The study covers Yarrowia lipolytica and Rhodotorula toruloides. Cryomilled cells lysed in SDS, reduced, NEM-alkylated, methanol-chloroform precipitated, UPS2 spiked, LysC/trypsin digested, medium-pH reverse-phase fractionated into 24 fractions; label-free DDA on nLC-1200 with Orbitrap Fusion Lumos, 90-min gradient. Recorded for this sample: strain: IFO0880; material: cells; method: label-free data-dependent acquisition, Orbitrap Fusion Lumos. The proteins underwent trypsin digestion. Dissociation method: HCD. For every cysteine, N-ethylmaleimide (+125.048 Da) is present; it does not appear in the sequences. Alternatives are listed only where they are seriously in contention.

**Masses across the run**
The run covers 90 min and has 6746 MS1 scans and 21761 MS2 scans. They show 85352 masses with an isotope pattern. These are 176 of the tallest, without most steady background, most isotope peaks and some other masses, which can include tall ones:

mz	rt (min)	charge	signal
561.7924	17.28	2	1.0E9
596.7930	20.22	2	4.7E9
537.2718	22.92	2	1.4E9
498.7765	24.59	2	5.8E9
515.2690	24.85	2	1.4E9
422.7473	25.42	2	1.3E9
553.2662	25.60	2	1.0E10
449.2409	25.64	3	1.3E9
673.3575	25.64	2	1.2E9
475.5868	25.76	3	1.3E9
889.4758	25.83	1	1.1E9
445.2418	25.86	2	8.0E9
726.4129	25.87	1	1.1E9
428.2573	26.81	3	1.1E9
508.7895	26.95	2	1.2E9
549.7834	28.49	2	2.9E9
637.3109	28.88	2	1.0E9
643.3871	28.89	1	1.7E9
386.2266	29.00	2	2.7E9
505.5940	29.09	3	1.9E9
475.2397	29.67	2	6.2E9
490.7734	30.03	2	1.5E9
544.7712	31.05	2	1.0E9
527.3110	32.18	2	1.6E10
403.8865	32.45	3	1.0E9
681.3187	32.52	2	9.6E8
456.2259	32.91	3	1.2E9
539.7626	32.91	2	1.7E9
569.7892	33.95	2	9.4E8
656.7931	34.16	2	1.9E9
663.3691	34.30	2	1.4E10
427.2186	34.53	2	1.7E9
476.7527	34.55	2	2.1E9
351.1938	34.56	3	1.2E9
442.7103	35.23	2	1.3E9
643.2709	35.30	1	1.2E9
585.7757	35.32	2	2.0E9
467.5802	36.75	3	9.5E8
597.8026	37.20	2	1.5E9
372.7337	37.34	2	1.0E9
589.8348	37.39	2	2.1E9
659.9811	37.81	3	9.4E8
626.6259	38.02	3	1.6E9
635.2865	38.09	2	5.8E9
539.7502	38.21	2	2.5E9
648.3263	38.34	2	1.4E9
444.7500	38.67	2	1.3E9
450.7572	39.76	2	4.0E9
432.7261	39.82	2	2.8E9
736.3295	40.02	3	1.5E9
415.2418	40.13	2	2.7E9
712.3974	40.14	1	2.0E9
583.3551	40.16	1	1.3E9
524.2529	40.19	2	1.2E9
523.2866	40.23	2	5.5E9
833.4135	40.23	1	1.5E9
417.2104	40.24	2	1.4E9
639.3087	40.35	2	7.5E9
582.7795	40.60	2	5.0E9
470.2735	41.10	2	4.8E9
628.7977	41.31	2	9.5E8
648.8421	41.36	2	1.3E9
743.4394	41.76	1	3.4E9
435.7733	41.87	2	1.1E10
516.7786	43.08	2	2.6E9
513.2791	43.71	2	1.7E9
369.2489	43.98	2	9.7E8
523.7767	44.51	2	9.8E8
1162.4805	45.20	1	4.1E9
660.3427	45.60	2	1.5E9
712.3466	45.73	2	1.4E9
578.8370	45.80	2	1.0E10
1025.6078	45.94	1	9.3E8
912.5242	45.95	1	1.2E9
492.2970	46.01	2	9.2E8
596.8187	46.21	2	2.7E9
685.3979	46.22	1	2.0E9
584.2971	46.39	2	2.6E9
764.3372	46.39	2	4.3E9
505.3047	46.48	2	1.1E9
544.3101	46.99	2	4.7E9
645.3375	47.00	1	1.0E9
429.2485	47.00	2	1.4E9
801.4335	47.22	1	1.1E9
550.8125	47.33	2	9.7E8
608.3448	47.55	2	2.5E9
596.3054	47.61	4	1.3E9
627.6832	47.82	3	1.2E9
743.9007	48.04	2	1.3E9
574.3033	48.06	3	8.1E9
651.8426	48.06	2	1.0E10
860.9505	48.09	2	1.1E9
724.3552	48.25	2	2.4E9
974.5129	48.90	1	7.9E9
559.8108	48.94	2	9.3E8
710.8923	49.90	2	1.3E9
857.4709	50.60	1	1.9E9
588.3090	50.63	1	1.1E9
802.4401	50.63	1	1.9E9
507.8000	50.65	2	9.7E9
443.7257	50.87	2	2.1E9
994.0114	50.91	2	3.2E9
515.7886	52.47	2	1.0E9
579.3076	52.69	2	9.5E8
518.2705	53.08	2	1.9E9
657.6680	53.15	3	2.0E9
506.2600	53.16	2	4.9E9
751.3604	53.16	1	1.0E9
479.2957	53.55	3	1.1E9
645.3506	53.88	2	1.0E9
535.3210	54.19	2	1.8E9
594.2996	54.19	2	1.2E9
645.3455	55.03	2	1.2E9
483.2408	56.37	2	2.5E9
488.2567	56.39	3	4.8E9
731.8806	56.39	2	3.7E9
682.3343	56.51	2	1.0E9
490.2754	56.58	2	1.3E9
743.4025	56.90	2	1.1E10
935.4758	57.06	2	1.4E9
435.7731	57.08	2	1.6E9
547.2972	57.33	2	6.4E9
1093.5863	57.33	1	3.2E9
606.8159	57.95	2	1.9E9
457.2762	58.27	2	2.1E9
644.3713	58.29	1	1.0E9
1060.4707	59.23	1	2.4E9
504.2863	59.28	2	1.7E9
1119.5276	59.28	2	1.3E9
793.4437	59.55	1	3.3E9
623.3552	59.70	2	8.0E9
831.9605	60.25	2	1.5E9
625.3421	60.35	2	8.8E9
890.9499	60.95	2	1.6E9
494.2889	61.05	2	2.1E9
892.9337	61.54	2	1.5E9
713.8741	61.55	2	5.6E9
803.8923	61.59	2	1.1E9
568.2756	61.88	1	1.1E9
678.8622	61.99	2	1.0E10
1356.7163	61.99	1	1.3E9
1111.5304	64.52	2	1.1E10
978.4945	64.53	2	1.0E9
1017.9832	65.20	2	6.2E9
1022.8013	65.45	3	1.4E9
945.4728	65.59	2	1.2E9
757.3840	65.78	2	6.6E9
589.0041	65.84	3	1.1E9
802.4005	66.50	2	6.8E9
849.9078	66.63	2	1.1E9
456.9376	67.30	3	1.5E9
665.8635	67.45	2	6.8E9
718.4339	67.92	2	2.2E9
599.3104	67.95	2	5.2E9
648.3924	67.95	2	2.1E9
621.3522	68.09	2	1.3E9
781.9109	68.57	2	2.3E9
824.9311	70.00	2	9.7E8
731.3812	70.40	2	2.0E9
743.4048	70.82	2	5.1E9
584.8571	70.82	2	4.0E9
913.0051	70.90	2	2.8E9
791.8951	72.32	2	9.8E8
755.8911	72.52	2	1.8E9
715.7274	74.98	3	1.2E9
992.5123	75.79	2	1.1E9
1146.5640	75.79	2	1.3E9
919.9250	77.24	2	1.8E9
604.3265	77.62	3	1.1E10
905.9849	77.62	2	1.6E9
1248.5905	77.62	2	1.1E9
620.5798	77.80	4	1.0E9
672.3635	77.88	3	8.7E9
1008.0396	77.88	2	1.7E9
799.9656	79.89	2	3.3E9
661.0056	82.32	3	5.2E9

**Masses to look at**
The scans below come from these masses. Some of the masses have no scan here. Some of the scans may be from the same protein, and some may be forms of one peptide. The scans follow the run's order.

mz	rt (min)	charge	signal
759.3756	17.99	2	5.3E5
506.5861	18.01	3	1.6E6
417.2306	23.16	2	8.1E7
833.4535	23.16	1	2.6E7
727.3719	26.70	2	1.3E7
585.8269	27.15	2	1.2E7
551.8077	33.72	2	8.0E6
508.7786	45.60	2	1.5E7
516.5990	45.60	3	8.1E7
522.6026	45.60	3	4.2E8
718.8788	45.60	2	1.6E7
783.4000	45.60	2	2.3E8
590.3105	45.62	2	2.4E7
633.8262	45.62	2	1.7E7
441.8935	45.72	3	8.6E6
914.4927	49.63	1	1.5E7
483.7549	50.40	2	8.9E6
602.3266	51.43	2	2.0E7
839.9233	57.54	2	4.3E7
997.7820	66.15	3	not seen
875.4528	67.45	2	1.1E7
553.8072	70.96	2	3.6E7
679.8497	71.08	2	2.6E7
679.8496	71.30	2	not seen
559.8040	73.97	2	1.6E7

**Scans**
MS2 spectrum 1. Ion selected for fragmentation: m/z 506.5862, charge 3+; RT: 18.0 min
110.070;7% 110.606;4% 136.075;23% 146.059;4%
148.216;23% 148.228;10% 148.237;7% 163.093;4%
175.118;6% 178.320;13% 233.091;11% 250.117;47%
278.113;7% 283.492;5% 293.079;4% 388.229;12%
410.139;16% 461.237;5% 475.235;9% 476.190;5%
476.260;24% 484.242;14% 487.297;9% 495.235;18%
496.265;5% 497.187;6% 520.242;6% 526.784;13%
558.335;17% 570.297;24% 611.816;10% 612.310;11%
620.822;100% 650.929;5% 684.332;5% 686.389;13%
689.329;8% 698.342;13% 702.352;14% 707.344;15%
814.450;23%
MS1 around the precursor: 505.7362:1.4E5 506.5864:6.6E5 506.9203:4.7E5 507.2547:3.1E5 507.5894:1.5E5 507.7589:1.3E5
Assigned peaks: 175.118 -> y(1) +R; 388.229 -> y(3) +VN; 487.297 -> y(4) +V; 558.335 -> y(5) +A; 686.389 -> y(6) +Q; 814.450 -> y(7) +Q; 476.260 -> y(8)²⁺ +H; 526.784 -> y(9)²⁺ +T; 570.297 -> y(10)²⁺ +S; 620.822 -> y(11)²⁺ +T; 702.352 -> y(12)²⁺ +Y; 278.113 -> b(2) +NY; 611.816 -> y(11)-H2O²⁺; 612.310 -> y(11)-NH3²⁺; 250.117 -> a(2); 110.070 -> Imm-H; 136.075 -> Imm-Y
Proposed peptide: NYTSTHQQAVVNR
Match confidence: 0.99
From: RHTO0S04e11034g1_1 (RHTO0S_04e11034g, A0A061AQL6)

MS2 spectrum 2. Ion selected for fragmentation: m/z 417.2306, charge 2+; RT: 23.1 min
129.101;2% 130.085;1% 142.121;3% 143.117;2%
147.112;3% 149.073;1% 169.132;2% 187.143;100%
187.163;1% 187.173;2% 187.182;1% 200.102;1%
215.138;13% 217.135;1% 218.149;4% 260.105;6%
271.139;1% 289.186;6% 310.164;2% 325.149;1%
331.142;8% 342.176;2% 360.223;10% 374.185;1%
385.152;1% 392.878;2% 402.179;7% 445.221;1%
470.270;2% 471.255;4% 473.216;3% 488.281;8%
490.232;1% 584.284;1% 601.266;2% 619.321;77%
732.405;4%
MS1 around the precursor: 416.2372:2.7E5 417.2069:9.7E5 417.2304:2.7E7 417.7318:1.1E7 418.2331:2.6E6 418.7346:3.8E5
Assigned peaks: 147.112 -> y(1) +K; 218.149 -> y(2) +A; 289.186 -> y(3) +A; 360.223 -> y(4) +A; 488.281 -> y(5) +Q; 619.321 -> y(6) +M; 310.164 -> y(6)²⁺; 732.405 -> y(7) +I; 215.138 -> b(2) +TI; 129.101 -> y(1)-H2O; 130.085 -> y(1)-NH3; 471.255 -> y(5)-NH3; 187.143 -> a(2); 200.102 -> internal QA; 260.105 -> internal MQ; 271.139 -> internal QAA; 331.142 -> internal MQA; 342.176 -> internal QAAA; 402.179 -> internal MQAA
Proposed peptide: TIMQAAAK
Match confidence: 0.99
From: Aldehyde dehydrogenase (Rt10032_c03g1479, A0A511KAU6)

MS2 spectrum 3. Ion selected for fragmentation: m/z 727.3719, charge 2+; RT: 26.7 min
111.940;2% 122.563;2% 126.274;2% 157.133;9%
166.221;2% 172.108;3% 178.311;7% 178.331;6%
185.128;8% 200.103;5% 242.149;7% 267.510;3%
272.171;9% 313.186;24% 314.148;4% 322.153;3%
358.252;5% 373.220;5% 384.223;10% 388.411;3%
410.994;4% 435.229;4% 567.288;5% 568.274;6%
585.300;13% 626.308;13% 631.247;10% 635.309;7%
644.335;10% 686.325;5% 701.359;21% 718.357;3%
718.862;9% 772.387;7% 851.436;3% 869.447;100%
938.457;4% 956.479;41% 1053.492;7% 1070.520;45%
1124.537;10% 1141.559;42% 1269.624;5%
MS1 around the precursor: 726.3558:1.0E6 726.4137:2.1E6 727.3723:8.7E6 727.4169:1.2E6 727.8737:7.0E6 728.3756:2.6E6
Assigned peaks: 272.171 -> y(2) +PR; 373.220 -> y(3) +T; 644.335 -> y(6) +PSS; 701.359 -> y(7) +G; 772.387 -> y(8) +A; 869.447 -> y(9) +P; 435.229 -> y(9)²⁺; 956.479 -> y(10) +S; 1070.520 -> y(11) +N; 1141.559 -> y(12) +A; 1269.624 -> y(13) +Q; 635.309 -> y(13)²⁺; 185.128 -> b(2) +AL; 313.186 -> b(3) +Q; 384.223 -> b(4) +A; 585.300 -> b(6) +NS; 851.436 -> y(9)-H2O; 1053.492 -> y(11)-NH3; 1124.537 -> y(12)-NH3; 626.308 -> y(13)-H2O²⁺; 567.288 -> b(6)-H2O; 568.274 -> b(6)-NH3; 157.133 -> a(2); 718.862 -> parent-NH3²⁺; 172.108 -> internal QA-CO; 200.103 -> internal QA; 242.149 -> internal LQ; 314.148 -> internal QAN
Proposed peptide: ALQANSPAGPSSTPR
Match confidence: 0.99
From: RHTO0S04e11034g1_1 (RHTO0S_04e11034g, A0A061AQL6)

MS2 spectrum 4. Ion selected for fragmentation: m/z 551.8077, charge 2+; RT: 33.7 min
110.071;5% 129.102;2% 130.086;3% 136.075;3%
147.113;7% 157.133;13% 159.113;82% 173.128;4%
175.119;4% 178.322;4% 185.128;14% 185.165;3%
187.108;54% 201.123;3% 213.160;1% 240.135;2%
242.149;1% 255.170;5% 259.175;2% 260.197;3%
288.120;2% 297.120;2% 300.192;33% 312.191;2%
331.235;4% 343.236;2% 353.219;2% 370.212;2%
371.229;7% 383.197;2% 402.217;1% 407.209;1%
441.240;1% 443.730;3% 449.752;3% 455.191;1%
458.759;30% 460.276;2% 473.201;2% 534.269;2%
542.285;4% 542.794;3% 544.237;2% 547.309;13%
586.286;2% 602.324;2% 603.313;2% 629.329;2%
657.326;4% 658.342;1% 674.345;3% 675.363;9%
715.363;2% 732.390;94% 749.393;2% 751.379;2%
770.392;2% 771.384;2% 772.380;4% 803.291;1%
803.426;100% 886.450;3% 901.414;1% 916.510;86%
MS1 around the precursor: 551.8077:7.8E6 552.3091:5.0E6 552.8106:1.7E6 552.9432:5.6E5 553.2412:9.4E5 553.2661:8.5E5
Assigned peaks: 147.113 -> y(1) +K; 260.197 -> y(2) +I; 331.235 -> y(3) +A; 460.276 -> y(4) +E; 547.309 -> y(5) +S; 675.363 -> y(6) +Q; 732.390 -> y(7) +G; 803.426 -> y(8) +A; 402.217 -> y(8)²⁺; 916.510 -> y(9) +L; 458.759 -> y(9)²⁺; 187.108 -> b(2) +SV; 300.192 -> b(3) +L; 371.229 -> b(4) +A; 772.380 -> b(8); 129.102 -> y(1)-H2O; 130.086 -> y(1)-NH3; 658.342 -> y(6)-NH3; 715.363 -> y(7)-NH3; 449.752 -> y(9)-H2O²⁺; 353.219 -> b(4)-H2O; 159.113 -> a(2); 343.236 -> a(4); 157.133 -> internal LA-CO; 185.128 -> internal LA; 185.165 -> internal VL-CO; 213.160 -> internal VL; 242.149 -> internal LAG; 288.120 -> internal SEA; 370.212 -> internal LAGQ
Proposed peptide: SVLAGQSEAIK
Match confidence: 0.99
From: RHTO0S04e11034g1_1 (RHTO0S_04e11034g, A0A061AQL6)

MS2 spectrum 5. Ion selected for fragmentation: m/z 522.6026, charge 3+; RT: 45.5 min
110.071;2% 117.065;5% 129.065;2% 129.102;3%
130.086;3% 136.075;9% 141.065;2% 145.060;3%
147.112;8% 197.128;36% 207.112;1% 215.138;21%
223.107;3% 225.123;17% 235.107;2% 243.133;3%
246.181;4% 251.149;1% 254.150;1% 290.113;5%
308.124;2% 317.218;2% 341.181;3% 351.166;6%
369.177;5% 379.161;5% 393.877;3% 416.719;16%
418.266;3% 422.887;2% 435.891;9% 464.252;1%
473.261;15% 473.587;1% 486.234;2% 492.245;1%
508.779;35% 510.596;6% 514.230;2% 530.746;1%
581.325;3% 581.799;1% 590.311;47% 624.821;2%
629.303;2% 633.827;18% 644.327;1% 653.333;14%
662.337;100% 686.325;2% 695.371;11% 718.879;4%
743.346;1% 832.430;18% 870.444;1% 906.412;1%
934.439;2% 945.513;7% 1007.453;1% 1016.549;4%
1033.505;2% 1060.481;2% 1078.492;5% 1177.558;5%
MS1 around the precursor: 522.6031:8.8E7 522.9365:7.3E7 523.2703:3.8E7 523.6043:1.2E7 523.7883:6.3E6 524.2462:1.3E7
Assigned peaks: 147.112 -> y(1) +K; 246.181 -> y(2) +V; 317.218 -> y(3) +A; 418.266 -> y(4) +T; 581.325 -> y(5) +Y; 695.371 -> y(6) +N; 832.430 -> y(7) +H; 416.719 -> y(7)²⁺; 945.513 -> y(8) +L; 473.261 -> y(8)²⁺; 1016.549 -> y(9) +A; 508.779 -> y(9)²⁺; 590.311 -> y(10)²⁺ +Y; 633.827 -> y(11)²⁺ +S; 422.887 -> y(11)³⁺; 662.337 -> y(12)²⁺ +G; 718.879 -> y(13)²⁺ +L; 243.133 -> b(2) +EL; 129.102 -> y(1)-H2O; 130.086 -> y(1)-NH3; 464.252 -> y(8)-H2O²⁺; 581.799 -> y(10)-NH3²⁺; 624.821 -> y(11)-H2O²⁺; 653.333 -> y(12)-H2O²⁺; 225.123 -> b(2)-H2O; 369.177 -> b(4)-H2O; 215.138 -> a(2); 117.065 -> internal GS-CO; 145.060 -> internal GS; 207.112 -> internal YA-CO; 235.107 -> internal YA; 251.149 -> internal LH; 290.113 -> internal GSY-H2O; 308.124 -> internal GSY; 379.161 -> internal NYT; 110.071 -> Imm-H; 136.075 -> Imm-Y
Proposed peptide: ELGSYALHNYTAVK
Match confidence: 0.99
From: Aldehyde dehydrogenase (Rt10032_c03g1479, A0A511KAU6)

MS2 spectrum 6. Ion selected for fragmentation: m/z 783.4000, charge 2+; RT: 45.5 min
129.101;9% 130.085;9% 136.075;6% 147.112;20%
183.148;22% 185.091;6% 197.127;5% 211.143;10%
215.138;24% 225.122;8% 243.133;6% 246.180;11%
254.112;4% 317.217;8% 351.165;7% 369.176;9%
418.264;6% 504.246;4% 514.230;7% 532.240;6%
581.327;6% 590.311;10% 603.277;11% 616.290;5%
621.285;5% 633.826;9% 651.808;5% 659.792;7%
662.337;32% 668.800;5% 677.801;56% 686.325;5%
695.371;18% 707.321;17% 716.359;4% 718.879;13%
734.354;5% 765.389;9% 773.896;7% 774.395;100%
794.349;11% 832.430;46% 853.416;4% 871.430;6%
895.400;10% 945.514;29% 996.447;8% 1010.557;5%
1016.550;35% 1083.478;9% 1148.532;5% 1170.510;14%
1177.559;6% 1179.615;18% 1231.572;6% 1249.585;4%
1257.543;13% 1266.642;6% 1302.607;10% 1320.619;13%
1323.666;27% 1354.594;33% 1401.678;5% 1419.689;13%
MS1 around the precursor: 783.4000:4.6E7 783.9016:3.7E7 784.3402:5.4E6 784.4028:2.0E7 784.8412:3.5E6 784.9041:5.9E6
The same neutral mass as scan 5, at another charge and at about the same time. Shared peaks include scan 5's y(6), y(7), y(8), y(9), y(10)²⁺, y(11)²⁺, y(12)²⁺ and y(13)²⁺.
Assigned peaks: 147.112 -> y(1) +K; 246.180 -> y(2) +V; 317.217 -> y(3) +A; 418.264 -> y(4) +T; 581.327 -> y(5) +Y; 695.371 -> y(6) +N; 832.430 -> y(7) +H; 945.514 -> y(8) +L; 1016.550 -> y(9) +A; 1179.615 -> y(10) +Y; 590.311 -> y(10)²⁺; 1266.642 -> y(11) +S; 633.826 -> y(11)²⁺; 1323.666 -> y(12) +G; 662.337 -> y(12)²⁺; 718.879 -> y(13)²⁺ +L; 243.133 -> b(2) +EL; 621.285 -> b(6); 871.430 -> b(8) +LH; 1148.532 -> b(10) +NY; 1249.585 -> b(11) +T; 1320.619 -> b(12) +A; 1419.689 -> b(13) +V; 129.101 -> y(1)-H2O; 130.085 -> y(1)-NH3; 225.122 -> b(2)-H2O; 369.176 -> b(4)-H2O; 532.240 -> b(5)-H2O; 603.277 -> b(6)-H2O; 716.359 -> b(7)-H2O; 853.416 -> b(8)-H2O; 1231.572 -> b(11)-H2O; 616.290 -> b(11)-H2O²⁺; 1302.607 -> b(12)-H2O; 651.808 -> b(12)-H2O²⁺; 1401.678 -> b(13)-H2O; 215.138 -> a(2); 774.395 -> parent-H2O²⁺; 136.075 -> Imm-Y
Proposed peptide: ELGSYALHNYTAVK
Match confidence: 0.99
From: Aldehyde dehydrogenase (Rt10032_c03g1479, A0A511KAU6)

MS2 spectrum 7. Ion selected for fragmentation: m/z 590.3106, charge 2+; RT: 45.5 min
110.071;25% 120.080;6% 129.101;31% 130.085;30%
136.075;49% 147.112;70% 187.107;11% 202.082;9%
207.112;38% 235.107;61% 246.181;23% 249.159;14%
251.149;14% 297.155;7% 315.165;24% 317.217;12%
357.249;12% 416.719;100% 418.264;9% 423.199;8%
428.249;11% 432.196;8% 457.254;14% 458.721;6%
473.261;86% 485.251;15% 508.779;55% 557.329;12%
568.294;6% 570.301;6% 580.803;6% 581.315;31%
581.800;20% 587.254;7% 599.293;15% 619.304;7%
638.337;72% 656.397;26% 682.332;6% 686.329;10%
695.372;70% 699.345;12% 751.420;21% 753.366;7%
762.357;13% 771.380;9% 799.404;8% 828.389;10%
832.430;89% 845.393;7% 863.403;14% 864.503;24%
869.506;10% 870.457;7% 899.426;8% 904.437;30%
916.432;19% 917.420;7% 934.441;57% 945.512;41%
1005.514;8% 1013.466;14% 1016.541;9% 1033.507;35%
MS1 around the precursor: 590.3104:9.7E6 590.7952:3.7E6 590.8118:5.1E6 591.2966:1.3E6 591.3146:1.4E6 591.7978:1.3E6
Compared with scan 6, the neutral mass is about 386.18 Da lighter. The two peak together, so the shorter may have broken off the longer in the ion source. Shared peaks include that scan's y(1), y(2), y(3), y(4), y(6), y(7) and y(8). Moved by the same mass: that scan's b(6) to 235.107 (b(2) here), b(8) to 485.251 (b(4) here), b(10) to 762.357 (b(6) here), b(11) to 863.403 (b(7) here), b(12) to 934.441 (b(8) here).
Assigned peaks: 147.112 -> y(1) +K; 246.181 -> y(2) +V; 317.217 -> y(3) +A; 418.264 -> y(4) +T; 695.372 -> y(6) +NY; 832.430 -> y(7) +H; 416.719 -> y(7)²⁺; 945.512 -> y(8) +L; 473.261 -> y(8)²⁺; 508.779 -> y(9)²⁺ +A; 235.107 -> b(2) +YA; 485.251 -> b(4) +LH; 599.293 -> b(5) +N; 762.357 -> b(6) +Y; 863.403 -> b(7) +T; 934.441 -> b(8) +A; 1033.507 -> b(9) +V; 129.101 -> y(1)-H2O; 130.085 -> y(1)-NH3; 845.393 -> b(7)-H2O; 423.199 -> b(7)-H2O²⁺; 916.432 -> b(8)-H2O; 917.420 -> b(8)-NH3; 458.721 -> b(8)-H2O²⁺; 207.112 -> a(2); 457.254 -> a(4); 1005.514 -> a(9); 581.800 -> parent-NH3²⁺; 251.149 -> internal LH; 110.071 -> Imm-H; 136.075 -> Imm-Y
Proposed peptide: YALHNYTAVK
Match confidence: 0.99
From: Aldehyde dehydrogenase (Rt10032_c03g1479, A0A511KAU6)

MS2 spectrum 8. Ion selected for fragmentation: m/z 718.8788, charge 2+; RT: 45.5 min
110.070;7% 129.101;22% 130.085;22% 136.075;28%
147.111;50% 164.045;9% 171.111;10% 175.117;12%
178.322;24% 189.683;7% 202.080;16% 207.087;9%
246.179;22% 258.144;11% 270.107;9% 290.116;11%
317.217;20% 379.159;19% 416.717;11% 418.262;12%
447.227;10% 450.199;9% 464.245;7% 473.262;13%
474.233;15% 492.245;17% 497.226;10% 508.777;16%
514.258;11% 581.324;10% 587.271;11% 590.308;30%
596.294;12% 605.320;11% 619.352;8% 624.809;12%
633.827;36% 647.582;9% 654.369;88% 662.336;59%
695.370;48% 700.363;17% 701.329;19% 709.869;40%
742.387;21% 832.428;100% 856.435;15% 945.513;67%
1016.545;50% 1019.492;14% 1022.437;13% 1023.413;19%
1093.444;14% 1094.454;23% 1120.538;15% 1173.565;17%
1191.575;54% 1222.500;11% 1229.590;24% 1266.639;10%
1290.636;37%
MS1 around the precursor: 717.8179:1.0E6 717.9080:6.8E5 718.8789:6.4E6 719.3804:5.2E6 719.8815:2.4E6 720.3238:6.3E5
Relative to scan 6, this peptide measures about 129.04 Da lighter. The two peak together, so the shorter may have broken off the longer in the ion source. Shared peaks include that scan's y(6), y(7), y(8), y(9), y(10)²⁺, y(11), y(11)²⁺ and y(12)²⁺. Shifted by that mass: scan 6's b(6) to 492.245 (b(5) here), b(8) to 742.387 (b(7) here), b(10) to 1019.492 (b(9) here), b(11) to 1120.538 (b(10) here), b(12) to 1191.575 (b(11) here).
Assigned peaks: 147.111 -> y(1) +K; 246.179 -> y(2) +V; 317.217 -> y(3) +A; 418.262 -> y(4) +T; 581.324 -> y(5) +Y; 695.370 -> y(6) +N; 832.428 -> y(7) +H; 416.717 -> y(7)²⁺; 945.513 -> y(8) +L; 473.262 -> y(8)²⁺; 1016.545 -> y(9) +A; 508.777 -> y(9)²⁺; 590.308 -> y(10)²⁺ +Y; 1266.639 -> y(11) +S; 633.827 -> y(11)²⁺; 662.336 -> y(12)²⁺ +G; 171.111 -> b(2) +LG; 258.144 -> b(3) +S; 492.245 -> b(5) +YA; 605.320 -> b(6) +L; 742.387 -> b(7) +H; 856.435 -> b(8) +N; 1019.492 -> b(9) +Y; 1120.538 -> b(10) +T; 1191.575 -> b(11) +A; 596.294 -> b(11)²⁺; 1290.636 -> b(12) +V; 129.101 -> y(1)-H2O; 130.085 -> y(1)-NH3; 474.233 -> b(5)-H2O; 1173.565 -> b(11)-H2O; 464.245 -> a(5); 709.869 -> parent-H2O²⁺; 379.159 -> internal NYT; 450.199 -> internal NYTA; 110.070 -> Imm-H; 136.075 -> Imm-Y
Proposed peptide: LGSYALHNYTAVK
Match confidence: 0.99
From: Aldehyde dehydrogenase (Rt10032_c03g1479, A0A511KAU6)

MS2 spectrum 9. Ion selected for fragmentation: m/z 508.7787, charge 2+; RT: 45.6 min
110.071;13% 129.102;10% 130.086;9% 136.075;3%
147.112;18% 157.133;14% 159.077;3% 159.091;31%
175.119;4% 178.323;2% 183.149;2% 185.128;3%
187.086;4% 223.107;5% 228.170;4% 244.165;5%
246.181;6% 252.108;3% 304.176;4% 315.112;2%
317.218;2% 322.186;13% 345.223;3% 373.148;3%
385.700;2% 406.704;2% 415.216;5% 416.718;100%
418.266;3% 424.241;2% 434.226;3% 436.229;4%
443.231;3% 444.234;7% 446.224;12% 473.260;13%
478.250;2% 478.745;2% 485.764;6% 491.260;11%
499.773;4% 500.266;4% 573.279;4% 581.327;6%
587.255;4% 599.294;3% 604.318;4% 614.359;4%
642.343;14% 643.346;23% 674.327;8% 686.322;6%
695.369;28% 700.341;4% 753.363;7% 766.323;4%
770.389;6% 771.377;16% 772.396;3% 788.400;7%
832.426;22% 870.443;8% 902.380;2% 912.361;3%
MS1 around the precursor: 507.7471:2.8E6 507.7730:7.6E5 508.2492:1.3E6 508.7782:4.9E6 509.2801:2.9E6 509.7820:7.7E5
Against scan 7, this peptide measures about 163.06 Da lighter. The two peak together, so the shorter may have broken off the longer in the ion source. Recurring here: that scan's y(1), y(2), y(3), y(4), y(6), y(7), y(7)²⁺ and y(8)²⁺. Shifted by that mass: scan 7's b(4) to 322.186 (b(3) here), b(5) to 436.229 (b(4) here), b(6) to 599.294 (b(5) here), b(7) to 700.341 (b(6) here), b(8) to 771.377 (b(7) here).
Assigned peaks: 147.112 -> y(1) +K; 246.181 -> y(2) +V; 317.218 -> y(3) +A; 418.266 -> y(4) +T; 581.327 -> y(5) +Y; 695.369 -> y(6) +N; 832.426 -> y(7) +H; 416.718 -> y(7)²⁺; 473.260 -> y(8)²⁺ +L; 185.128 -> b(2) +AL; 322.186 -> b(3) +H; 436.229 -> b(4) +N; 599.294 -> b(5) +Y; 700.341 -> b(6) +T; 771.377 -> b(7) +A; 870.443 -> b(8) +V; 129.102 -> y(1)-H2O; 130.086 -> y(1)-NH3; 228.170 -> y(2)-H2O; 304.176 -> b(3)-H2O; 753.363 -> b(7)-H2O; 157.133 -> a(2); 499.773 -> parent-H2O²⁺; 500.266 -> parent-NH3²⁺; 252.108 -> internal HN; 110.071 -> Imm-H; 136.075 -> Imm-Y
Proposed peptide: ALHNYTAVK
Match confidence: 0.99
From: Aldehyde dehydrogenase (Rt10032_c03g1479, A0A511KAU6)

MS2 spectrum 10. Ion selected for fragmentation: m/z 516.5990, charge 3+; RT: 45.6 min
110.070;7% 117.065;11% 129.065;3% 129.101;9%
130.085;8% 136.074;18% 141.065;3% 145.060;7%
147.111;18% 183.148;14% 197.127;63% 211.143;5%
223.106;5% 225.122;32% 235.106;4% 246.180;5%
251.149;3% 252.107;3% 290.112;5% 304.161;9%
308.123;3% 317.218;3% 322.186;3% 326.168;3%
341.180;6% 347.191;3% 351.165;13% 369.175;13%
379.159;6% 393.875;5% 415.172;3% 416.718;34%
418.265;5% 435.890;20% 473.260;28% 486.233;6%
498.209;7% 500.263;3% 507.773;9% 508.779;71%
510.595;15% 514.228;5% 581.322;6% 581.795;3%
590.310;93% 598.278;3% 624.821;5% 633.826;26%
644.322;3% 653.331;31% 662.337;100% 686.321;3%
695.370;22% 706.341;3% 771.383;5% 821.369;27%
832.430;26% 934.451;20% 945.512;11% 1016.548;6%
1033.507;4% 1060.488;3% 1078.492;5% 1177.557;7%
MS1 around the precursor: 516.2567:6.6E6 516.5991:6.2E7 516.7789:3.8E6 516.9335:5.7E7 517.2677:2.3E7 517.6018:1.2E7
Compared with scan 6, this peptide measures about 18.01 Da lighter. Shared peaks include that scan's y(5), y(6), y(7), y(8), y(9), y(10)²⁺, y(11)²⁺ and y(12)²⁺. Shifted by that mass: that scan's b(2) to 225.122.
Assigned peaks: 147.111 -> y(1) +K; 246.180 -> y(2) +V; 317.218 -> y(3) +A; 418.265 -> y(4) +T; 581.322 -> y(5) +Y; 695.370 -> y(6) +N; 832.430 -> y(7) +H; 416.718 -> y(7)²⁺; 945.512 -> y(8) +L; 473.260 -> y(8)²⁺; 1016.548 -> y(9) +A; 508.779 -> y(9)²⁺; 590.310 -> y(10)²⁺ +Y; 633.826 -> y(11)²⁺ +S; 662.337 -> y(12)²⁺ +G; 225.122 -> b(2) +[Glu->pyro-Glu]-EL; 369.175 -> b(4) +GS; 129.101 -> y(1)-H2O; 130.085 -> y(1)-NH3; 500.263 -> y(9)-NH3²⁺; 581.795 -> y(10)-NH3²⁺; 624.821 -> y(11)-H2O²⁺; 653.331 -> y(12)-H2O²⁺; 351.165 -> b(4)-H2O; 514.228 -> b(5)-H2O; 197.127 -> a(2); 341.180 -> a(4); 510.595 -> parent-H2O³⁺; 117.065 -> internal GS-CO; 145.060 -> internal GS; 235.106 -> internal YA; 251.149 -> internal LH; 252.107 -> internal HN; 290.112 -> internal GSY-H2O; 308.123 -> internal GSY; 322.186 -> internal ALH; 379.159 -> internal NYT; 415.172 -> internal HNY; 110.070 -> Imm-H; 136.074 -> Imm-Y
Proposed peptide: [Glu->pyro-Glu]-ELGSYALHNYTAVK
Match confidence: 0.75
From: Aldehyde dehydrogenase (Rt10032_c03g1479, A0A511KAU6), if the peptide is right

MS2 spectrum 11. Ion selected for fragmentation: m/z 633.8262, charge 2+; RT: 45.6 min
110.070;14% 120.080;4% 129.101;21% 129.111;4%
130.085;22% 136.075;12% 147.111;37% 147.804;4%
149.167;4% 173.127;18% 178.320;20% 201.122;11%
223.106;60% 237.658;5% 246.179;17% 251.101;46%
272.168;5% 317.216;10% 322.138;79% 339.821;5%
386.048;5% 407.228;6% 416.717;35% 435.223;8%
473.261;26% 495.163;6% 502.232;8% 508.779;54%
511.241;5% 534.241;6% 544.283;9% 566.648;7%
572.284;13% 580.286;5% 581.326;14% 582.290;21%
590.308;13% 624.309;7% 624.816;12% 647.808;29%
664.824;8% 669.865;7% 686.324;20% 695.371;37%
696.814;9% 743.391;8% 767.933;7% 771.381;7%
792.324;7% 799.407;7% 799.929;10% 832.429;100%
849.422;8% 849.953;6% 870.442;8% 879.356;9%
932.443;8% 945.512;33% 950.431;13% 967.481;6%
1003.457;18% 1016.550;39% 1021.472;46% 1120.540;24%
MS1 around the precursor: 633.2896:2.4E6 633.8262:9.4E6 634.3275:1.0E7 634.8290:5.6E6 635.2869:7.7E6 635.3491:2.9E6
Compared with scan 7, this peptide measures about 87.03 Da heavier. The two peak together, so the shorter may have broken off the longer in the ion source. Shared peaks include that scan's y(2), y(3), y(6), y(7), y(7)²⁺, y(8), y(8)²⁺ and y(9)²⁺. Moved by the same mass: scan 7's b(2) to 322.138 (b(3) here), b(4) to 572.284 (b(5) here), b(5) to 686.324 (b(6) here), b(7) to 950.431 (b(8) here), b(8) to 1021.472 (b(9) here).
Assigned peaks: 147.111 -> y(1) +K; 246.179 -> y(2) +V; 317.216 -> y(3) +A; 581.326 -> y(5) +YT; 695.371 -> y(6) +N; 832.429 -> y(7) +H; 416.717 -> y(7)²⁺; 945.512 -> y(8) +L; 473.261 -> y(8)²⁺; 1016.550 -> y(9) +A; 508.779 -> y(9)²⁺; 590.308 -> y(10)²⁺ +Y; 251.101 -> b(2) +SY; 322.138 -> b(3) +A; 435.223 -> b(4) +L; 572.284 -> b(5) +H; 686.324 -> b(6) +N; 950.431 -> b(8) +YT; 1021.472 -> b(9) +A; 511.241 -> b(9)²⁺; 1120.540 -> b(10) +V; 129.101 -> y(1)-H2O; 130.085 -> y(1)-NH3; 1003.457 -> b(9)-H2O; 502.232 -> b(9)-H2O²⁺; 223.106 -> a(2); 407.228 -> a(4); 544.283 -> a(5); 624.816 -> parent-H2O²⁺; 110.070 -> Imm-H; 136.075 -> Imm-Y
Proposed peptide: SYALHNYTAVK
Match confidence: 0.99
From: Aldehyde dehydrogenase (Rt10032_c03g1479, A0A511KAU6)

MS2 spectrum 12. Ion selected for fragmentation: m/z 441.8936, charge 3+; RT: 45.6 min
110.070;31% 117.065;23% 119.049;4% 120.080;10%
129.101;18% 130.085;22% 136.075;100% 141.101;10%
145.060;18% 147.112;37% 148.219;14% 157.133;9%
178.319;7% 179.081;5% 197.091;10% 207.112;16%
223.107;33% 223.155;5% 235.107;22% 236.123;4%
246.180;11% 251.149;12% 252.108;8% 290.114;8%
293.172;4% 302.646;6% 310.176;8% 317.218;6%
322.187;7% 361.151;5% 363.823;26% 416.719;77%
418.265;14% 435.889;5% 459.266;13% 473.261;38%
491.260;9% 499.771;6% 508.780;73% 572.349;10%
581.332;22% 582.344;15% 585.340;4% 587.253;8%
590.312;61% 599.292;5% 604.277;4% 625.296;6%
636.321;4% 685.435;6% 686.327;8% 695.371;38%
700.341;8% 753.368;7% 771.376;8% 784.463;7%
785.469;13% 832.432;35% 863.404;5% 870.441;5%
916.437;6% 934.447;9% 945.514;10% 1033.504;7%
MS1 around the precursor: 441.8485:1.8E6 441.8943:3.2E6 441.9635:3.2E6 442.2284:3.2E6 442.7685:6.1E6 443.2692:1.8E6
Compared with scan 11, this peptide measures about 57.02 Da heavier. Shared peaks include scan 11's y(5), y(6), y(7), y(7)²⁺, y(8), y(8)²⁺, y(9)²⁺ and y(10)²⁺.
Assigned peaks: 147.112 -> y(1) +K; 246.180 -> y(2) +V; 317.218 -> y(3) +A; 418.265 -> y(4) +T; 581.332 -> y(5) +Y; 695.371 -> y(6) +N; 832.432 -> y(7) +H; 416.719 -> y(7)²⁺; 945.514 -> y(8) +L; 473.261 -> y(8)²⁺; 508.780 -> y(9)²⁺ +A; 590.312 -> y(10)²⁺ +Y; 145.060 -> b(2) +GS; 129.101 -> y(1)-H2O; 130.085 -> y(1)-NH3; 499.771 -> y(9)-H2O²⁺; 290.114 -> b(3)-H2O; 361.151 -> b(4)-H2O; 117.065 -> a(2); 435.889 -> parent-H2O³⁺; 207.112 -> internal YA-CO; 223.155 -> internal LH-CO; 235.107 -> internal YA; 251.149 -> internal LH; 252.108 -> internal HN; 322.187 -> internal ALH; 110.070 -> Imm-H; 136.075 -> Imm-Y
Proposed peptide: GSYALHNYTAVK
Match confidence: 0.99
From: Aldehyde dehydrogenase (Rt10032_c03g1479, A0A511KAU6)

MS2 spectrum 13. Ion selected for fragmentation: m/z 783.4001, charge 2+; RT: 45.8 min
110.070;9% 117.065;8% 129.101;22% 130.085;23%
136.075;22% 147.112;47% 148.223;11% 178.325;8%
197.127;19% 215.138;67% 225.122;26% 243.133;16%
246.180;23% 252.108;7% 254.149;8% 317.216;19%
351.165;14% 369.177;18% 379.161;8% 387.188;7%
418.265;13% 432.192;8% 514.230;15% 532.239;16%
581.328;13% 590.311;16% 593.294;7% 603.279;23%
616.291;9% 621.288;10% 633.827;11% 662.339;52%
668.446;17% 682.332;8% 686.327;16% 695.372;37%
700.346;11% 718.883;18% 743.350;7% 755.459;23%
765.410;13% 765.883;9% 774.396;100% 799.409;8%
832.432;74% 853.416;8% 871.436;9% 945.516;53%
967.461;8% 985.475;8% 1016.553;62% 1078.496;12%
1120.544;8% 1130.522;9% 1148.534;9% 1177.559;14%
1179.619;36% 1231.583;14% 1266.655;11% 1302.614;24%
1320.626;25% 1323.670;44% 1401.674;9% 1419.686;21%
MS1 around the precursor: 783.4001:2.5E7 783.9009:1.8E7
The same precursor as scan 6 and at about the same time. Shared peaks include scan 6's y(9), y(10), y(10)²⁺, y(11), y(11)²⁺, y(12), y(12)²⁺ and y(13)²⁺.
Assigned peaks: 147.112 -> y(1) +K; 246.180 -> y(2) +V; 317.216 -> y(3) +A; 418.265 -> y(4) +T; 581.328 -> y(5) +Y; 695.372 -> y(6) +N; 832.432 -> y(7) +H; 945.516 -> y(8) +L; 1016.553 -> y(9) +A; 1179.619 -> y(10) +Y; 590.311 -> y(10)²⁺; 1266.655 -> y(11) +S; 633.827 -> y(11)²⁺; 1323.670 -> y(12) +G; 662.339 -> y(12)²⁺; 718.883 -> y(13)²⁺ +L; 243.133 -> b(2) +EL; 387.188 -> b(4) +GS; 621.288 -> b(6) +YA; 871.436 -> b(8) +LH; 985.475 -> b(9) +N; 1148.534 -> b(10) +Y; 1320.626 -> b(12) +TA; 1419.686 -> b(13) +V; 129.101 -> y(1)-H2O; 130.085 -> y(1)-NH3; 225.122 -> b(2)-H2O; 369.177 -> b(4)-H2O; 532.239 -> b(5)-H2O; 603.279 -> b(6)-H2O; 853.416 -> b(8)-H2O; 967.461 -> b(9)-H2O; 1130.522 -> b(10)-H2O; 1231.583 -> b(11)-H2O; 616.291 -> b(11)-H2O²⁺; 1302.614 -> b(12)-H2O; 1401.674 -> b(13)-H2O; 215.138 -> a(2); 593.294 -> a(6); 1120.544 -> a(10); 774.396 -> parent-H2O²⁺; 252.108 -> internal HN; 379.161 -> internal NYT; 110.070 -> Imm-H; 136.075 -> Imm-Y
Proposed peptide: ELGSYALHNYTAVK
Match confidence: 0.99
From: Aldehyde dehydrogenase (Rt10032_c03g1479, A0A511KAU6)

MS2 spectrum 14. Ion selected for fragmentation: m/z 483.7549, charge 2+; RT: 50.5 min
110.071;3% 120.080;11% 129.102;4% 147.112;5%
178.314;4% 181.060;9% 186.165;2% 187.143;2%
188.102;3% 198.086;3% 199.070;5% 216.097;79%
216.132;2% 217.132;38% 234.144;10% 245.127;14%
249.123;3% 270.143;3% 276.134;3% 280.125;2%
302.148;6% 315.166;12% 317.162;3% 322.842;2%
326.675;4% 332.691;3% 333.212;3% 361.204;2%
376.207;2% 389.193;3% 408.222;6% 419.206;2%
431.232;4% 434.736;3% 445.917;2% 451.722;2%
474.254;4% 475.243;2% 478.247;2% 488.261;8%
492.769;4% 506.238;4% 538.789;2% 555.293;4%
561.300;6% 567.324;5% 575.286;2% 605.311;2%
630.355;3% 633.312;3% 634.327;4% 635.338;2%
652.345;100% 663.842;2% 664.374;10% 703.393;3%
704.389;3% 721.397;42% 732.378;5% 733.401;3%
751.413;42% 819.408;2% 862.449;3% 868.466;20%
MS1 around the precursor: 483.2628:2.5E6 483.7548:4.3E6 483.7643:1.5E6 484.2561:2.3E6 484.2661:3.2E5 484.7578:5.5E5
Assigned peaks: 147.112 -> y(1) +K; 408.222 -> y(4) +GGF; 555.293 -> y(5) +F; 652.345 -> y(6) +P; 326.675 -> y(6)²⁺; 751.413 -> y(7) +V; 376.207 -> y(7)²⁺; 216.097 -> b(2) +SQ; 315.166 -> b(3) +V; 129.102 -> y(1)-H2O; 862.449 -> y(8)-NH3; 198.086 -> b(2)-H2O; 199.070 -> b(2)-NH3; 188.102 -> a(2); 475.243 -> parent-NH3²⁺; 217.132 -> internal PF-CO; 245.127 -> internal PF; 302.148 -> internal PFG; 506.238 -> internal PFGGF; 120.080 -> Imm-F
Proposed peptide: SQVPFGGFK
Match confidence: 0.99
From: Aldehyde dehydrogenase (Rt10032_c03g1479, A0A511KAU6)

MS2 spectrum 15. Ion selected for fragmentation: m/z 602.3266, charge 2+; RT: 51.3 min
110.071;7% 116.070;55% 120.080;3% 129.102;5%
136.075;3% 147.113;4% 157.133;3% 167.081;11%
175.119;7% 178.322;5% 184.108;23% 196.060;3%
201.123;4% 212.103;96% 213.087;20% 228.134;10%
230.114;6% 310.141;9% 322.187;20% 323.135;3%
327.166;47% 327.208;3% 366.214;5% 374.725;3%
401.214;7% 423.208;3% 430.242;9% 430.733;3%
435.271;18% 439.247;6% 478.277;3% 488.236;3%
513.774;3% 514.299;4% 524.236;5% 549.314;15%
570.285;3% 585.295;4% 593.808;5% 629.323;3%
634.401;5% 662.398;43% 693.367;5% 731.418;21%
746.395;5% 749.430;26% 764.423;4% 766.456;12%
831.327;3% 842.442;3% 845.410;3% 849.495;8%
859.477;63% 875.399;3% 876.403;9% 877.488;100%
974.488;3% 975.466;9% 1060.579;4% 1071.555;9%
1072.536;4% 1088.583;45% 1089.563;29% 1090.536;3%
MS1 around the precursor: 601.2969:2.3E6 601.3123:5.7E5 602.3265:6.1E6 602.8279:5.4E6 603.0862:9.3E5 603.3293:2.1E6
Assigned peaks: 116.070 -> y(1) +P; 230.114 -> y(2) +N; 327.166 -> y(3) +P; 322.187 -> b(3) +AIH; 435.271 -> b(4) +I; 549.314 -> b(5) +N; 662.398 -> b(6) +L; 749.430 -> b(7) +S; 877.488 -> b(8) +Q; 439.247 -> b(8)²⁺; 1088.583 -> b(10) +PN; 212.103 -> y(2)-H2O; 213.087 -> y(2)-NH3; 310.141 -> y(3)-NH3; 731.418 -> b(7)-H2O; 366.214 -> b(7)-H2O²⁺; 859.477 -> b(8)-H2O; 430.242 -> b(8)-H2O²⁺; 430.733 -> b(8)-NH3²⁺; 1071.555 -> b(10)-NH3; 157.133 -> a(2); 634.401 -> a(6); 849.495 -> a(8); 593.808 -> parent-NH3²⁺; 201.123 -> internal LS; 228.134 -> internal IN; 478.277 -> internal IHIN; 110.071 -> Imm-H
Proposed peptide: AIHINLSQPNP
Match confidence: 0.99
From: Aldehyde dehydrogenase (Rt10032_c03g1479, A0A511KAU6)

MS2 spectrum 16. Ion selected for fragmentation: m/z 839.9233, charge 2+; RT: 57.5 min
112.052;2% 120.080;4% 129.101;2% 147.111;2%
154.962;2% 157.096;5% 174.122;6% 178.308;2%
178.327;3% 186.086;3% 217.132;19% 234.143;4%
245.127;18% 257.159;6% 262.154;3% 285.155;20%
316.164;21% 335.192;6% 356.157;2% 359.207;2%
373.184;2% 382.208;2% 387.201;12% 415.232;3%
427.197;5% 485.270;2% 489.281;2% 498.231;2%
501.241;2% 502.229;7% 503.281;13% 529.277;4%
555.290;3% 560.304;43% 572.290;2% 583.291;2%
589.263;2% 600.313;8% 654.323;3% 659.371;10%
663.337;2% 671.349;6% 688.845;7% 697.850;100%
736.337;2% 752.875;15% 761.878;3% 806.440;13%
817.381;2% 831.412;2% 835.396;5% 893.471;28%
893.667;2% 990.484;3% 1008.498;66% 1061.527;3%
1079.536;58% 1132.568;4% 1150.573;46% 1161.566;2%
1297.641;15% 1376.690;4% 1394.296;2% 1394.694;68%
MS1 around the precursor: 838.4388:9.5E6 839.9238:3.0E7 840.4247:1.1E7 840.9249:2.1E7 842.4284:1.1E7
Assigned peaks: 147.111 -> y(1) +K; 234.143 -> y(2) +S; 335.192 -> y(3) +T; 503.281 -> y(5) +PA; 560.304 -> y(6) +G; 659.371 -> y(7) +V; 806.440 -> y(8) +F; 893.471 -> y(9) +S; 1008.498 -> y(10) +D; 1079.536 -> y(11) +A; 1150.573 -> y(12) +A; 1297.641 -> y(13) +F; 1394.694 -> y(14) +P; 697.850 -> y(14)²⁺; 761.878 -> y(15)²⁺ +Q; 157.096 -> b(2) +VG; 285.155 -> b(3) +Q; 382.208 -> b(4) +P; 529.277 -> b(5) +F; 600.313 -> b(6) +A; 671.349 -> b(7) +A; 485.270 -> y(5)-H2O; 990.484 -> y(10)-H2O; 1061.527 -> y(11)-H2O; 1132.568 -> y(12)-H2O; 1376.690 -> y(14)-H2O; 688.845 -> y(14)-H2O²⁺; 752.875 -> y(15)-H2O²⁺; 583.291 -> b(6)-NH3; 654.323 -> b(7)-NH3; 129.101 -> a(2); 257.159 -> a(3); 831.412 -> parent-NH3²⁺; 186.086 -> internal GQ; 217.132 -> internal PF-CO; 245.127 -> internal PF; 316.164 -> internal PFA; 373.184 -> internal QPF; 387.201 -> internal PFAA; 502.229 -> internal PFAAD; 589.263 -> internal PFAADS; 120.080 -> Imm-F
Proposed peptide: VGQPFAADSFVGPATSK
Match confidence: 0.99
From: Aldehyde dehydrogenase (Rt10032_c03g1479, A0A511KAU6)

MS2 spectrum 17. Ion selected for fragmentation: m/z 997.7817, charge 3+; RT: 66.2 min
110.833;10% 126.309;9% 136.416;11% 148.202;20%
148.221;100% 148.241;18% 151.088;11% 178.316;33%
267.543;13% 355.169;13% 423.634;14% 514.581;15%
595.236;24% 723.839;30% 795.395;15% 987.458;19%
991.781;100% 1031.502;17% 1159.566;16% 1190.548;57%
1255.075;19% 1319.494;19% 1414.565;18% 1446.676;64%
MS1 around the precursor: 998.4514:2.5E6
Assigned peaks: 1031.502 -> y(7); 1159.566 -> y(8) +Q; 1446.676 -> y(11) +GET; 723.839 -> y(11)²⁺; 987.458 -> y(16)²⁺; 1190.548 -> y(19)²⁺ +YQD; 1255.075 -> y(20)²⁺ +E; 1319.494 -> b(11); 595.236 -> b(5)-NH3; 1414.565 -> b(12)-H2O; 991.781 -> parent-H2O³⁺
Proposed peptide: QPEQEYQDDGEIIGETQQEWHIYR
Match confidence: 0.90
From: BY PROTMAP: gi|342321586|gb|EGU13519.1| Scramblase family protein [Rhodotorula glutinis ATCC 204091] (FGENESH: predicted gene_8.159, A0A0K3CHM0)

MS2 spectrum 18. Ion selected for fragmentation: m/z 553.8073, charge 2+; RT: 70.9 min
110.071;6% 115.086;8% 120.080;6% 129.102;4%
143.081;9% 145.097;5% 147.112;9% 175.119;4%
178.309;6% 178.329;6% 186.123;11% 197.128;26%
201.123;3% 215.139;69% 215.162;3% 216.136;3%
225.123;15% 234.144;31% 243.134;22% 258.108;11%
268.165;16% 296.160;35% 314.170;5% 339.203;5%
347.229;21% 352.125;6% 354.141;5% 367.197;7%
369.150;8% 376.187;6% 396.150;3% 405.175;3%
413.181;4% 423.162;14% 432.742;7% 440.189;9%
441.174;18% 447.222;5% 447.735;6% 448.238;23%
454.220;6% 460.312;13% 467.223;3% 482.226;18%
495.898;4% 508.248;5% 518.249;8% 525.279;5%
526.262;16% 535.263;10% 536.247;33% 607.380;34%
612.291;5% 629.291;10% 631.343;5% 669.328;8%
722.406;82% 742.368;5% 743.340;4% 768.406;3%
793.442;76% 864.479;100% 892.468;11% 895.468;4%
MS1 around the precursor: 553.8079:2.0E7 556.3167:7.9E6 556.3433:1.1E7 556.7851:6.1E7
Assigned peaks: 147.112 -> y(1) +K; 234.144 -> y(2) +S; 347.229 -> y(3) +L; 460.312 -> y(4) +L; 607.380 -> y(5) +F; 722.406 -> y(6) +D; 793.442 -> y(7) +A; 864.479 -> y(8) +A; 432.742 -> y(8)²⁺; 243.134 -> b(2) +EL; 314.170 -> b(3) +A; 129.102 -> y(1)-H2O; 216.136 -> y(2)-H2O; 225.123 -> b(2)-H2O; 296.160 -> b(3)-H2O; 367.197 -> b(4)-H2O; 482.226 -> b(5)-H2O; 629.291 -> b(6)-H2O; 742.368 -> b(7)-H2O; 215.139 -> a(2); 115.086 -> internal AA-CO; 143.081 -> internal AA; 201.123 -> internal LS; 258.108 -> internal AAD; 376.187 -> internal DFL; 405.175 -> internal AADF; 447.222 -> internal ADFL; 120.080 -> Imm-F
Proposed peptide: ELAADFLLSK
Match confidence: 0.99
From: RNA helicase (FGENESH: predicted gene_5.173, A0A0K3CDU6)

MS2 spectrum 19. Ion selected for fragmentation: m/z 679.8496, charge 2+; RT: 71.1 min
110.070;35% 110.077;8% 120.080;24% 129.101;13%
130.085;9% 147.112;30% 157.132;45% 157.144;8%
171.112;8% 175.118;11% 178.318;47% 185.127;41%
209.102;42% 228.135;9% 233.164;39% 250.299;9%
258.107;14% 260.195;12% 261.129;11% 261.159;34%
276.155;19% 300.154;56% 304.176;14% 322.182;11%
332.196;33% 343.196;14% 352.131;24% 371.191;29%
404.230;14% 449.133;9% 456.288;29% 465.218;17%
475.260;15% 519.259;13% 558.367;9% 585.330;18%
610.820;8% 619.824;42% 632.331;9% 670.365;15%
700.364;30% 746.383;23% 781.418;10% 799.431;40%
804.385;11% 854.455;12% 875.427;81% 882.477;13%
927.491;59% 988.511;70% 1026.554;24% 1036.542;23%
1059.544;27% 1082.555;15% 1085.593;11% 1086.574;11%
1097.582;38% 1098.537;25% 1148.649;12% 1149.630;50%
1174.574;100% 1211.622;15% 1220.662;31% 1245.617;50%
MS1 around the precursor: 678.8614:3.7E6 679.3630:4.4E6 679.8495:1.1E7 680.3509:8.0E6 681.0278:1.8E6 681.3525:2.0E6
Assigned peaks: 147.112 -> y(1) +K; 404.230 -> y(3) +AW; 519.259 -> y(4) +D; 632.331 -> y(5) +L; 746.383 -> y(6) +N; 875.427 -> y(7) +E; 988.511 -> y(8) +L; 1059.544 -> y(9) +A; 1174.574 -> y(10) +D; 1245.617 -> y(11) +A; 185.127 -> b(2) +IA; 300.154 -> b(3) +D; 371.191 -> b(4) +A; 129.101 -> y(1)-H2O; 130.085 -> y(1)-NH3; 157.132 -> a(2); 343.196 -> a(4); 258.107 -> internal ADA
Proposed peptide: IADALENLDAWK
Match confidence: 0.99
From: ELMO/CED-12 family-domain containing protein (AAT19DRAFT_9199, A0A2T0AJC9)

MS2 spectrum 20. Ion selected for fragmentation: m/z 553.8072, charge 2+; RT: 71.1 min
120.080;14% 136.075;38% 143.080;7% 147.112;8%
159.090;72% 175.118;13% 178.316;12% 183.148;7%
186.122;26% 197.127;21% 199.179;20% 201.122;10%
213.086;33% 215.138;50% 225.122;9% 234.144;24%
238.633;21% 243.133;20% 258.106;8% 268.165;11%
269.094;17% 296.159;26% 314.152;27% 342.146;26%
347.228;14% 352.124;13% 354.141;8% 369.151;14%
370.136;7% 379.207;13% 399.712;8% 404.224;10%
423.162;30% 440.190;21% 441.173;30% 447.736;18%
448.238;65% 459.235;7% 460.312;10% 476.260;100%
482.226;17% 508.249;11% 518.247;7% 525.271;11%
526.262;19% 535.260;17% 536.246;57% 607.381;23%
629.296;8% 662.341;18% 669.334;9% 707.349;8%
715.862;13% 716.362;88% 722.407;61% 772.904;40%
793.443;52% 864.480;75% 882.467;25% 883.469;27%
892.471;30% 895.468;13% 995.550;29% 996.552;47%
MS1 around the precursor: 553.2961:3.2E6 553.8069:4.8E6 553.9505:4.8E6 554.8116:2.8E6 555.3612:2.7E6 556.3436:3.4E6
Same precursor as scan 18 and at about the same time. The peaks in common include scan 18's y(1), y(2), y(3), y(4), y(5), y(6), y(7) and y(8).
Assigned peaks: 147.112 -> y(1) +K; 234.144 -> y(2) +S; 347.228 -> y(3) +L; 460.312 -> y(4) +L; 607.381 -> y(5) +F; 722.407 -> y(6) +D; 793.443 -> y(7) +A; 864.480 -> y(8) +A; 243.133 -> b(2) +EL; 225.122 -> b(2)-H2O; 296.159 -> b(3)-H2O; 482.226 -> b(5)-H2O; 629.296 -> b(6)-H2O; 215.138 -> a(2); 258.106 -> internal AAD; 120.080 -> Imm-F
Proposed peptide: ELAADFLLSK
Match confidence: 0.99
From: RNA helicase (FGENESH: predicted gene_5.173, A0A0K3CDU6)
Probable second peptide in the scan: LLGRPTDELWPGFR/3 at m/z 552.97, with 175.118 -> y(1); 379.207 -> y(3); 476.260 -> y(4); 662.341 -> y(5); 882.467 -> b(8); 995.550 -> b(9)

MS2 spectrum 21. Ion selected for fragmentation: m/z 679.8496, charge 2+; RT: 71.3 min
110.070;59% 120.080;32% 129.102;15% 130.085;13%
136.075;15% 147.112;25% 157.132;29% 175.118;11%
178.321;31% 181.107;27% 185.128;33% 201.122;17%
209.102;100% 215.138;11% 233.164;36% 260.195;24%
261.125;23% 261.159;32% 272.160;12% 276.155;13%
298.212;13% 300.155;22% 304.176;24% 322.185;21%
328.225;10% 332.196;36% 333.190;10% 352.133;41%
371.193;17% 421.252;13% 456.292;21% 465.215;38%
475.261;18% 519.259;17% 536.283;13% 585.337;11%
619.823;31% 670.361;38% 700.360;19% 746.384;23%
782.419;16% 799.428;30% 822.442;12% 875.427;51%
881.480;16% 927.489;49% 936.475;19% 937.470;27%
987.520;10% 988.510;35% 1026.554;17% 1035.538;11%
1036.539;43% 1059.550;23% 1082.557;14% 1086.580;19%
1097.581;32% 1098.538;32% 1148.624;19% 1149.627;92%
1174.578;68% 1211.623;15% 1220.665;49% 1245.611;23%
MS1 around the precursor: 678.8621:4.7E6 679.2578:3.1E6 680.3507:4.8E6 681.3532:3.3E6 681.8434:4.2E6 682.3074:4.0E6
The same precursor as scan 19 and at about the same time. Shared peaks include that scan's y(1), y(4), y(6), y(7), y(8), y(9), y(10) and y(11).
Assigned peaks: 147.112 -> y(1) +K; 333.190 -> y(2) +W; 519.259 -> y(4) +DA; 746.384 -> y(6) +NL; 875.427 -> y(7) +E; 988.510 -> y(8) +L; 1059.550 -> y(9) +A; 1174.578 -> y(10) +D; 1245.611 -> y(11) +A; 185.128 -> b(2) +IA; 300.155 -> b(3) +D; 371.193 -> b(4) +A; 129.102 -> y(1)-H2O; 130.085 -> y(1)-NH3; 822.442 -> b(8)-H2O; 937.470 -> b(9)-H2O; 157.132 -> a(2); 272.160 -> a(3)
Proposed peptide: IADALENLDAWK
Match confidence: 0.99
From: ELMO/CED-12 family-domain containing protein (AAT19DRAFT_9199, A0A2T0AJC9)
Probable second peptide in the scan: HALVDMSTIELK/2 at m/z 678.86, with 209.102 -> b(2); 260.195 -> y(2); 322.185 -> b(3); 536.283 -> b(5); 936.475 -> y(8); 1035.538 -> y(9); 1148.624 -> y(10)

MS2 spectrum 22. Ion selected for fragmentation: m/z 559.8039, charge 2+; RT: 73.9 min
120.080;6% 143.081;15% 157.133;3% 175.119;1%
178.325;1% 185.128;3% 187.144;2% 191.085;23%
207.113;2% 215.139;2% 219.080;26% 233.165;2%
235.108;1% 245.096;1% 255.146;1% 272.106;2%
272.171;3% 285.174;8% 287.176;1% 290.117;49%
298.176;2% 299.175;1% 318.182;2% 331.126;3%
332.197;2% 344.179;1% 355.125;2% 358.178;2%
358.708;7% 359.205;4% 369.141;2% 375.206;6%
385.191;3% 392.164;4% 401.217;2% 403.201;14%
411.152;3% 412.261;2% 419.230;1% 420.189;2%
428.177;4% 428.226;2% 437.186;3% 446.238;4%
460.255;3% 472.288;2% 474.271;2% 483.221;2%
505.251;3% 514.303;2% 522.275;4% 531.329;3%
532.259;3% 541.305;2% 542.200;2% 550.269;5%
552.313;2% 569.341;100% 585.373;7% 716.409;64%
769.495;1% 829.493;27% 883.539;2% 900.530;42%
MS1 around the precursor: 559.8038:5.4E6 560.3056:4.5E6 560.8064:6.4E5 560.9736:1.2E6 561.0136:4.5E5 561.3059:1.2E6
Assigned peaks: 175.119 -> y(1) +R; 272.171 -> y(2) +P; 359.205 -> y(3) +S; 472.288 -> y(4) +L; 569.341 -> y(5) +P; 285.174 -> y(5)²⁺; 716.409 -> y(6) +F; 358.708 -> y(6)²⁺; 829.493 -> y(7) +L; 900.530 -> y(8) +A; 219.080 -> b(2) +SM; 290.117 -> b(3) +A; 403.201 -> b(4) +L; 550.269 -> b(5) +F; 255.146 -> y(2)-NH3; 552.313 -> y(5)-NH3; 272.106 -> b(3)-H2O; 385.191 -> b(4)-H2O; 532.259 -> b(5)-H2O; 191.085 -> a(2); 375.206 -> a(4); 522.275 -> a(5); 157.133 -> internal AL-CO; 185.128 -> internal AL; 298.176 -> internal PLS; 332.197 -> internal ALF; 120.080 -> Imm-F
Proposed peptide: SMALFPLSPR
Match confidence: 0.99
From: RNA helicase (FGENESH: predicted gene_5.173, A0A0K3CDU6)

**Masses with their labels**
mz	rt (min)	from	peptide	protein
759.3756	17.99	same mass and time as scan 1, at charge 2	NYTSTHQQAVVNR	RHTO0S04e11034g1_1 (A0A061AQL6)
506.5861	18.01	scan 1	NYTSTHQQAVVNR	RHTO0S04e11034g1_1 (A0A061AQL6)
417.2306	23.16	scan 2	TIMQAAAK	Aldehyde dehydrogenase (A0A511KAU6)
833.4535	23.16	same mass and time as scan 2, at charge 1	TIMQAAAK	Aldehyde dehydrogenase (A0A511KAU6)
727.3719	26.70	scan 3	ALQANSPAGPSSTPR	RHTO0S04e11034g1_1 (A0A061AQL6)
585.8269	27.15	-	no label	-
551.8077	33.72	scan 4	SVLAGQSEAIK	RHTO0S04e11034g1_1 (A0A061AQL6)
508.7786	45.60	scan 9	ALHNYTAVK	Aldehyde dehydrogenase (A0A511KAU6)
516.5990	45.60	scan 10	[Glu->pyro-Glu]-ELGSYALHNYTAVK (uncertain)	Aldehyde dehydrogenase (A0A511KAU6), if the peptide is right
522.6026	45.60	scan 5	ELGSYALHNYTAVK	Aldehyde dehydrogenase (A0A511KAU6)
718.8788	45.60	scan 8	LGSYALHNYTAVK	Aldehyde dehydrogenase (A0A511KAU6)
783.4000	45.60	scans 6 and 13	ELGSYALHNYTAVK	Aldehyde dehydrogenase (A0A511KAU6)
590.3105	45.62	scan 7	YALHNYTAVK	Aldehyde dehydrogenase (A0A511KAU6)
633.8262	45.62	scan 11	SYALHNYTAVK	Aldehyde dehydrogenase (A0A511KAU6)
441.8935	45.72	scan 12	GSYALHNYTAVK	Aldehyde dehydrogenase (A0A511KAU6)
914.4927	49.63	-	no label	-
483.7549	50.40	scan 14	SQVPFGGFK	Aldehyde dehydrogenase (A0A511KAU6)
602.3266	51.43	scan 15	AIHINLSQPNP	Aldehyde dehydrogenase (A0A511KAU6)
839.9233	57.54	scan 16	VGQPFAADSFVGPATSK	Aldehyde dehydrogenase (A0A511KAU6)
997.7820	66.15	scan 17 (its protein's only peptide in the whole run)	QPEQEYQDDGEIIGETQQEWHIYR	BY PROTMAP: gi|342321586|gb|EGU13519.1| Scramblase family protein [Rhodotorula glutinis ATCC 204091] (A0A0K3CHM0) (rests on one peptide)
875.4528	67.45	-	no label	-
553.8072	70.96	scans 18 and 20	ELAADFLLSK	RNA helicase (A0A0K3CDU6)
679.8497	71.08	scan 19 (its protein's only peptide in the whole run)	IADALENLDAWK	ELMO/CED-12 family-domain containing protein (A0A2T0AJC9) (rests on one peptide)
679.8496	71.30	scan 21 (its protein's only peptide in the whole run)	IADALENLDAWK	ELMO/CED-12 family-domain containing protein (A0A2T0AJC9) (rests on one peptide)
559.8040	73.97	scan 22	SMALFPLSPR	RNA helicase (A0A0K3CDU6)

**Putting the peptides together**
- Scans 1, 3 and 4: 3 peptides of RHTO0S04e11034g1_1 (RHTO0S_04e11034g, A0A061AQL6). These scans cover residues 34-48 and 221-244 of its 248 residues.
- Scans 2, 5, 6, 7, 8, 9, 11, 12, 13, 14, 15 and 16: 10 peptides of Aldehyde dehydrogenase (Rt10032_c03g1479, A0A511KAU6). These scans cover residues 254-261, 333-349, 463-471 and 478-502 of its 503 residues. Scan 10 may belong here too.
- Scans 18, 20 and 22: 2 peptides of RNA helicase (FGENESH: predicted gene_5.173, A0A0K3CDU6). These scans cover residues 577-586 and 1010-1019 of its 1341 residues.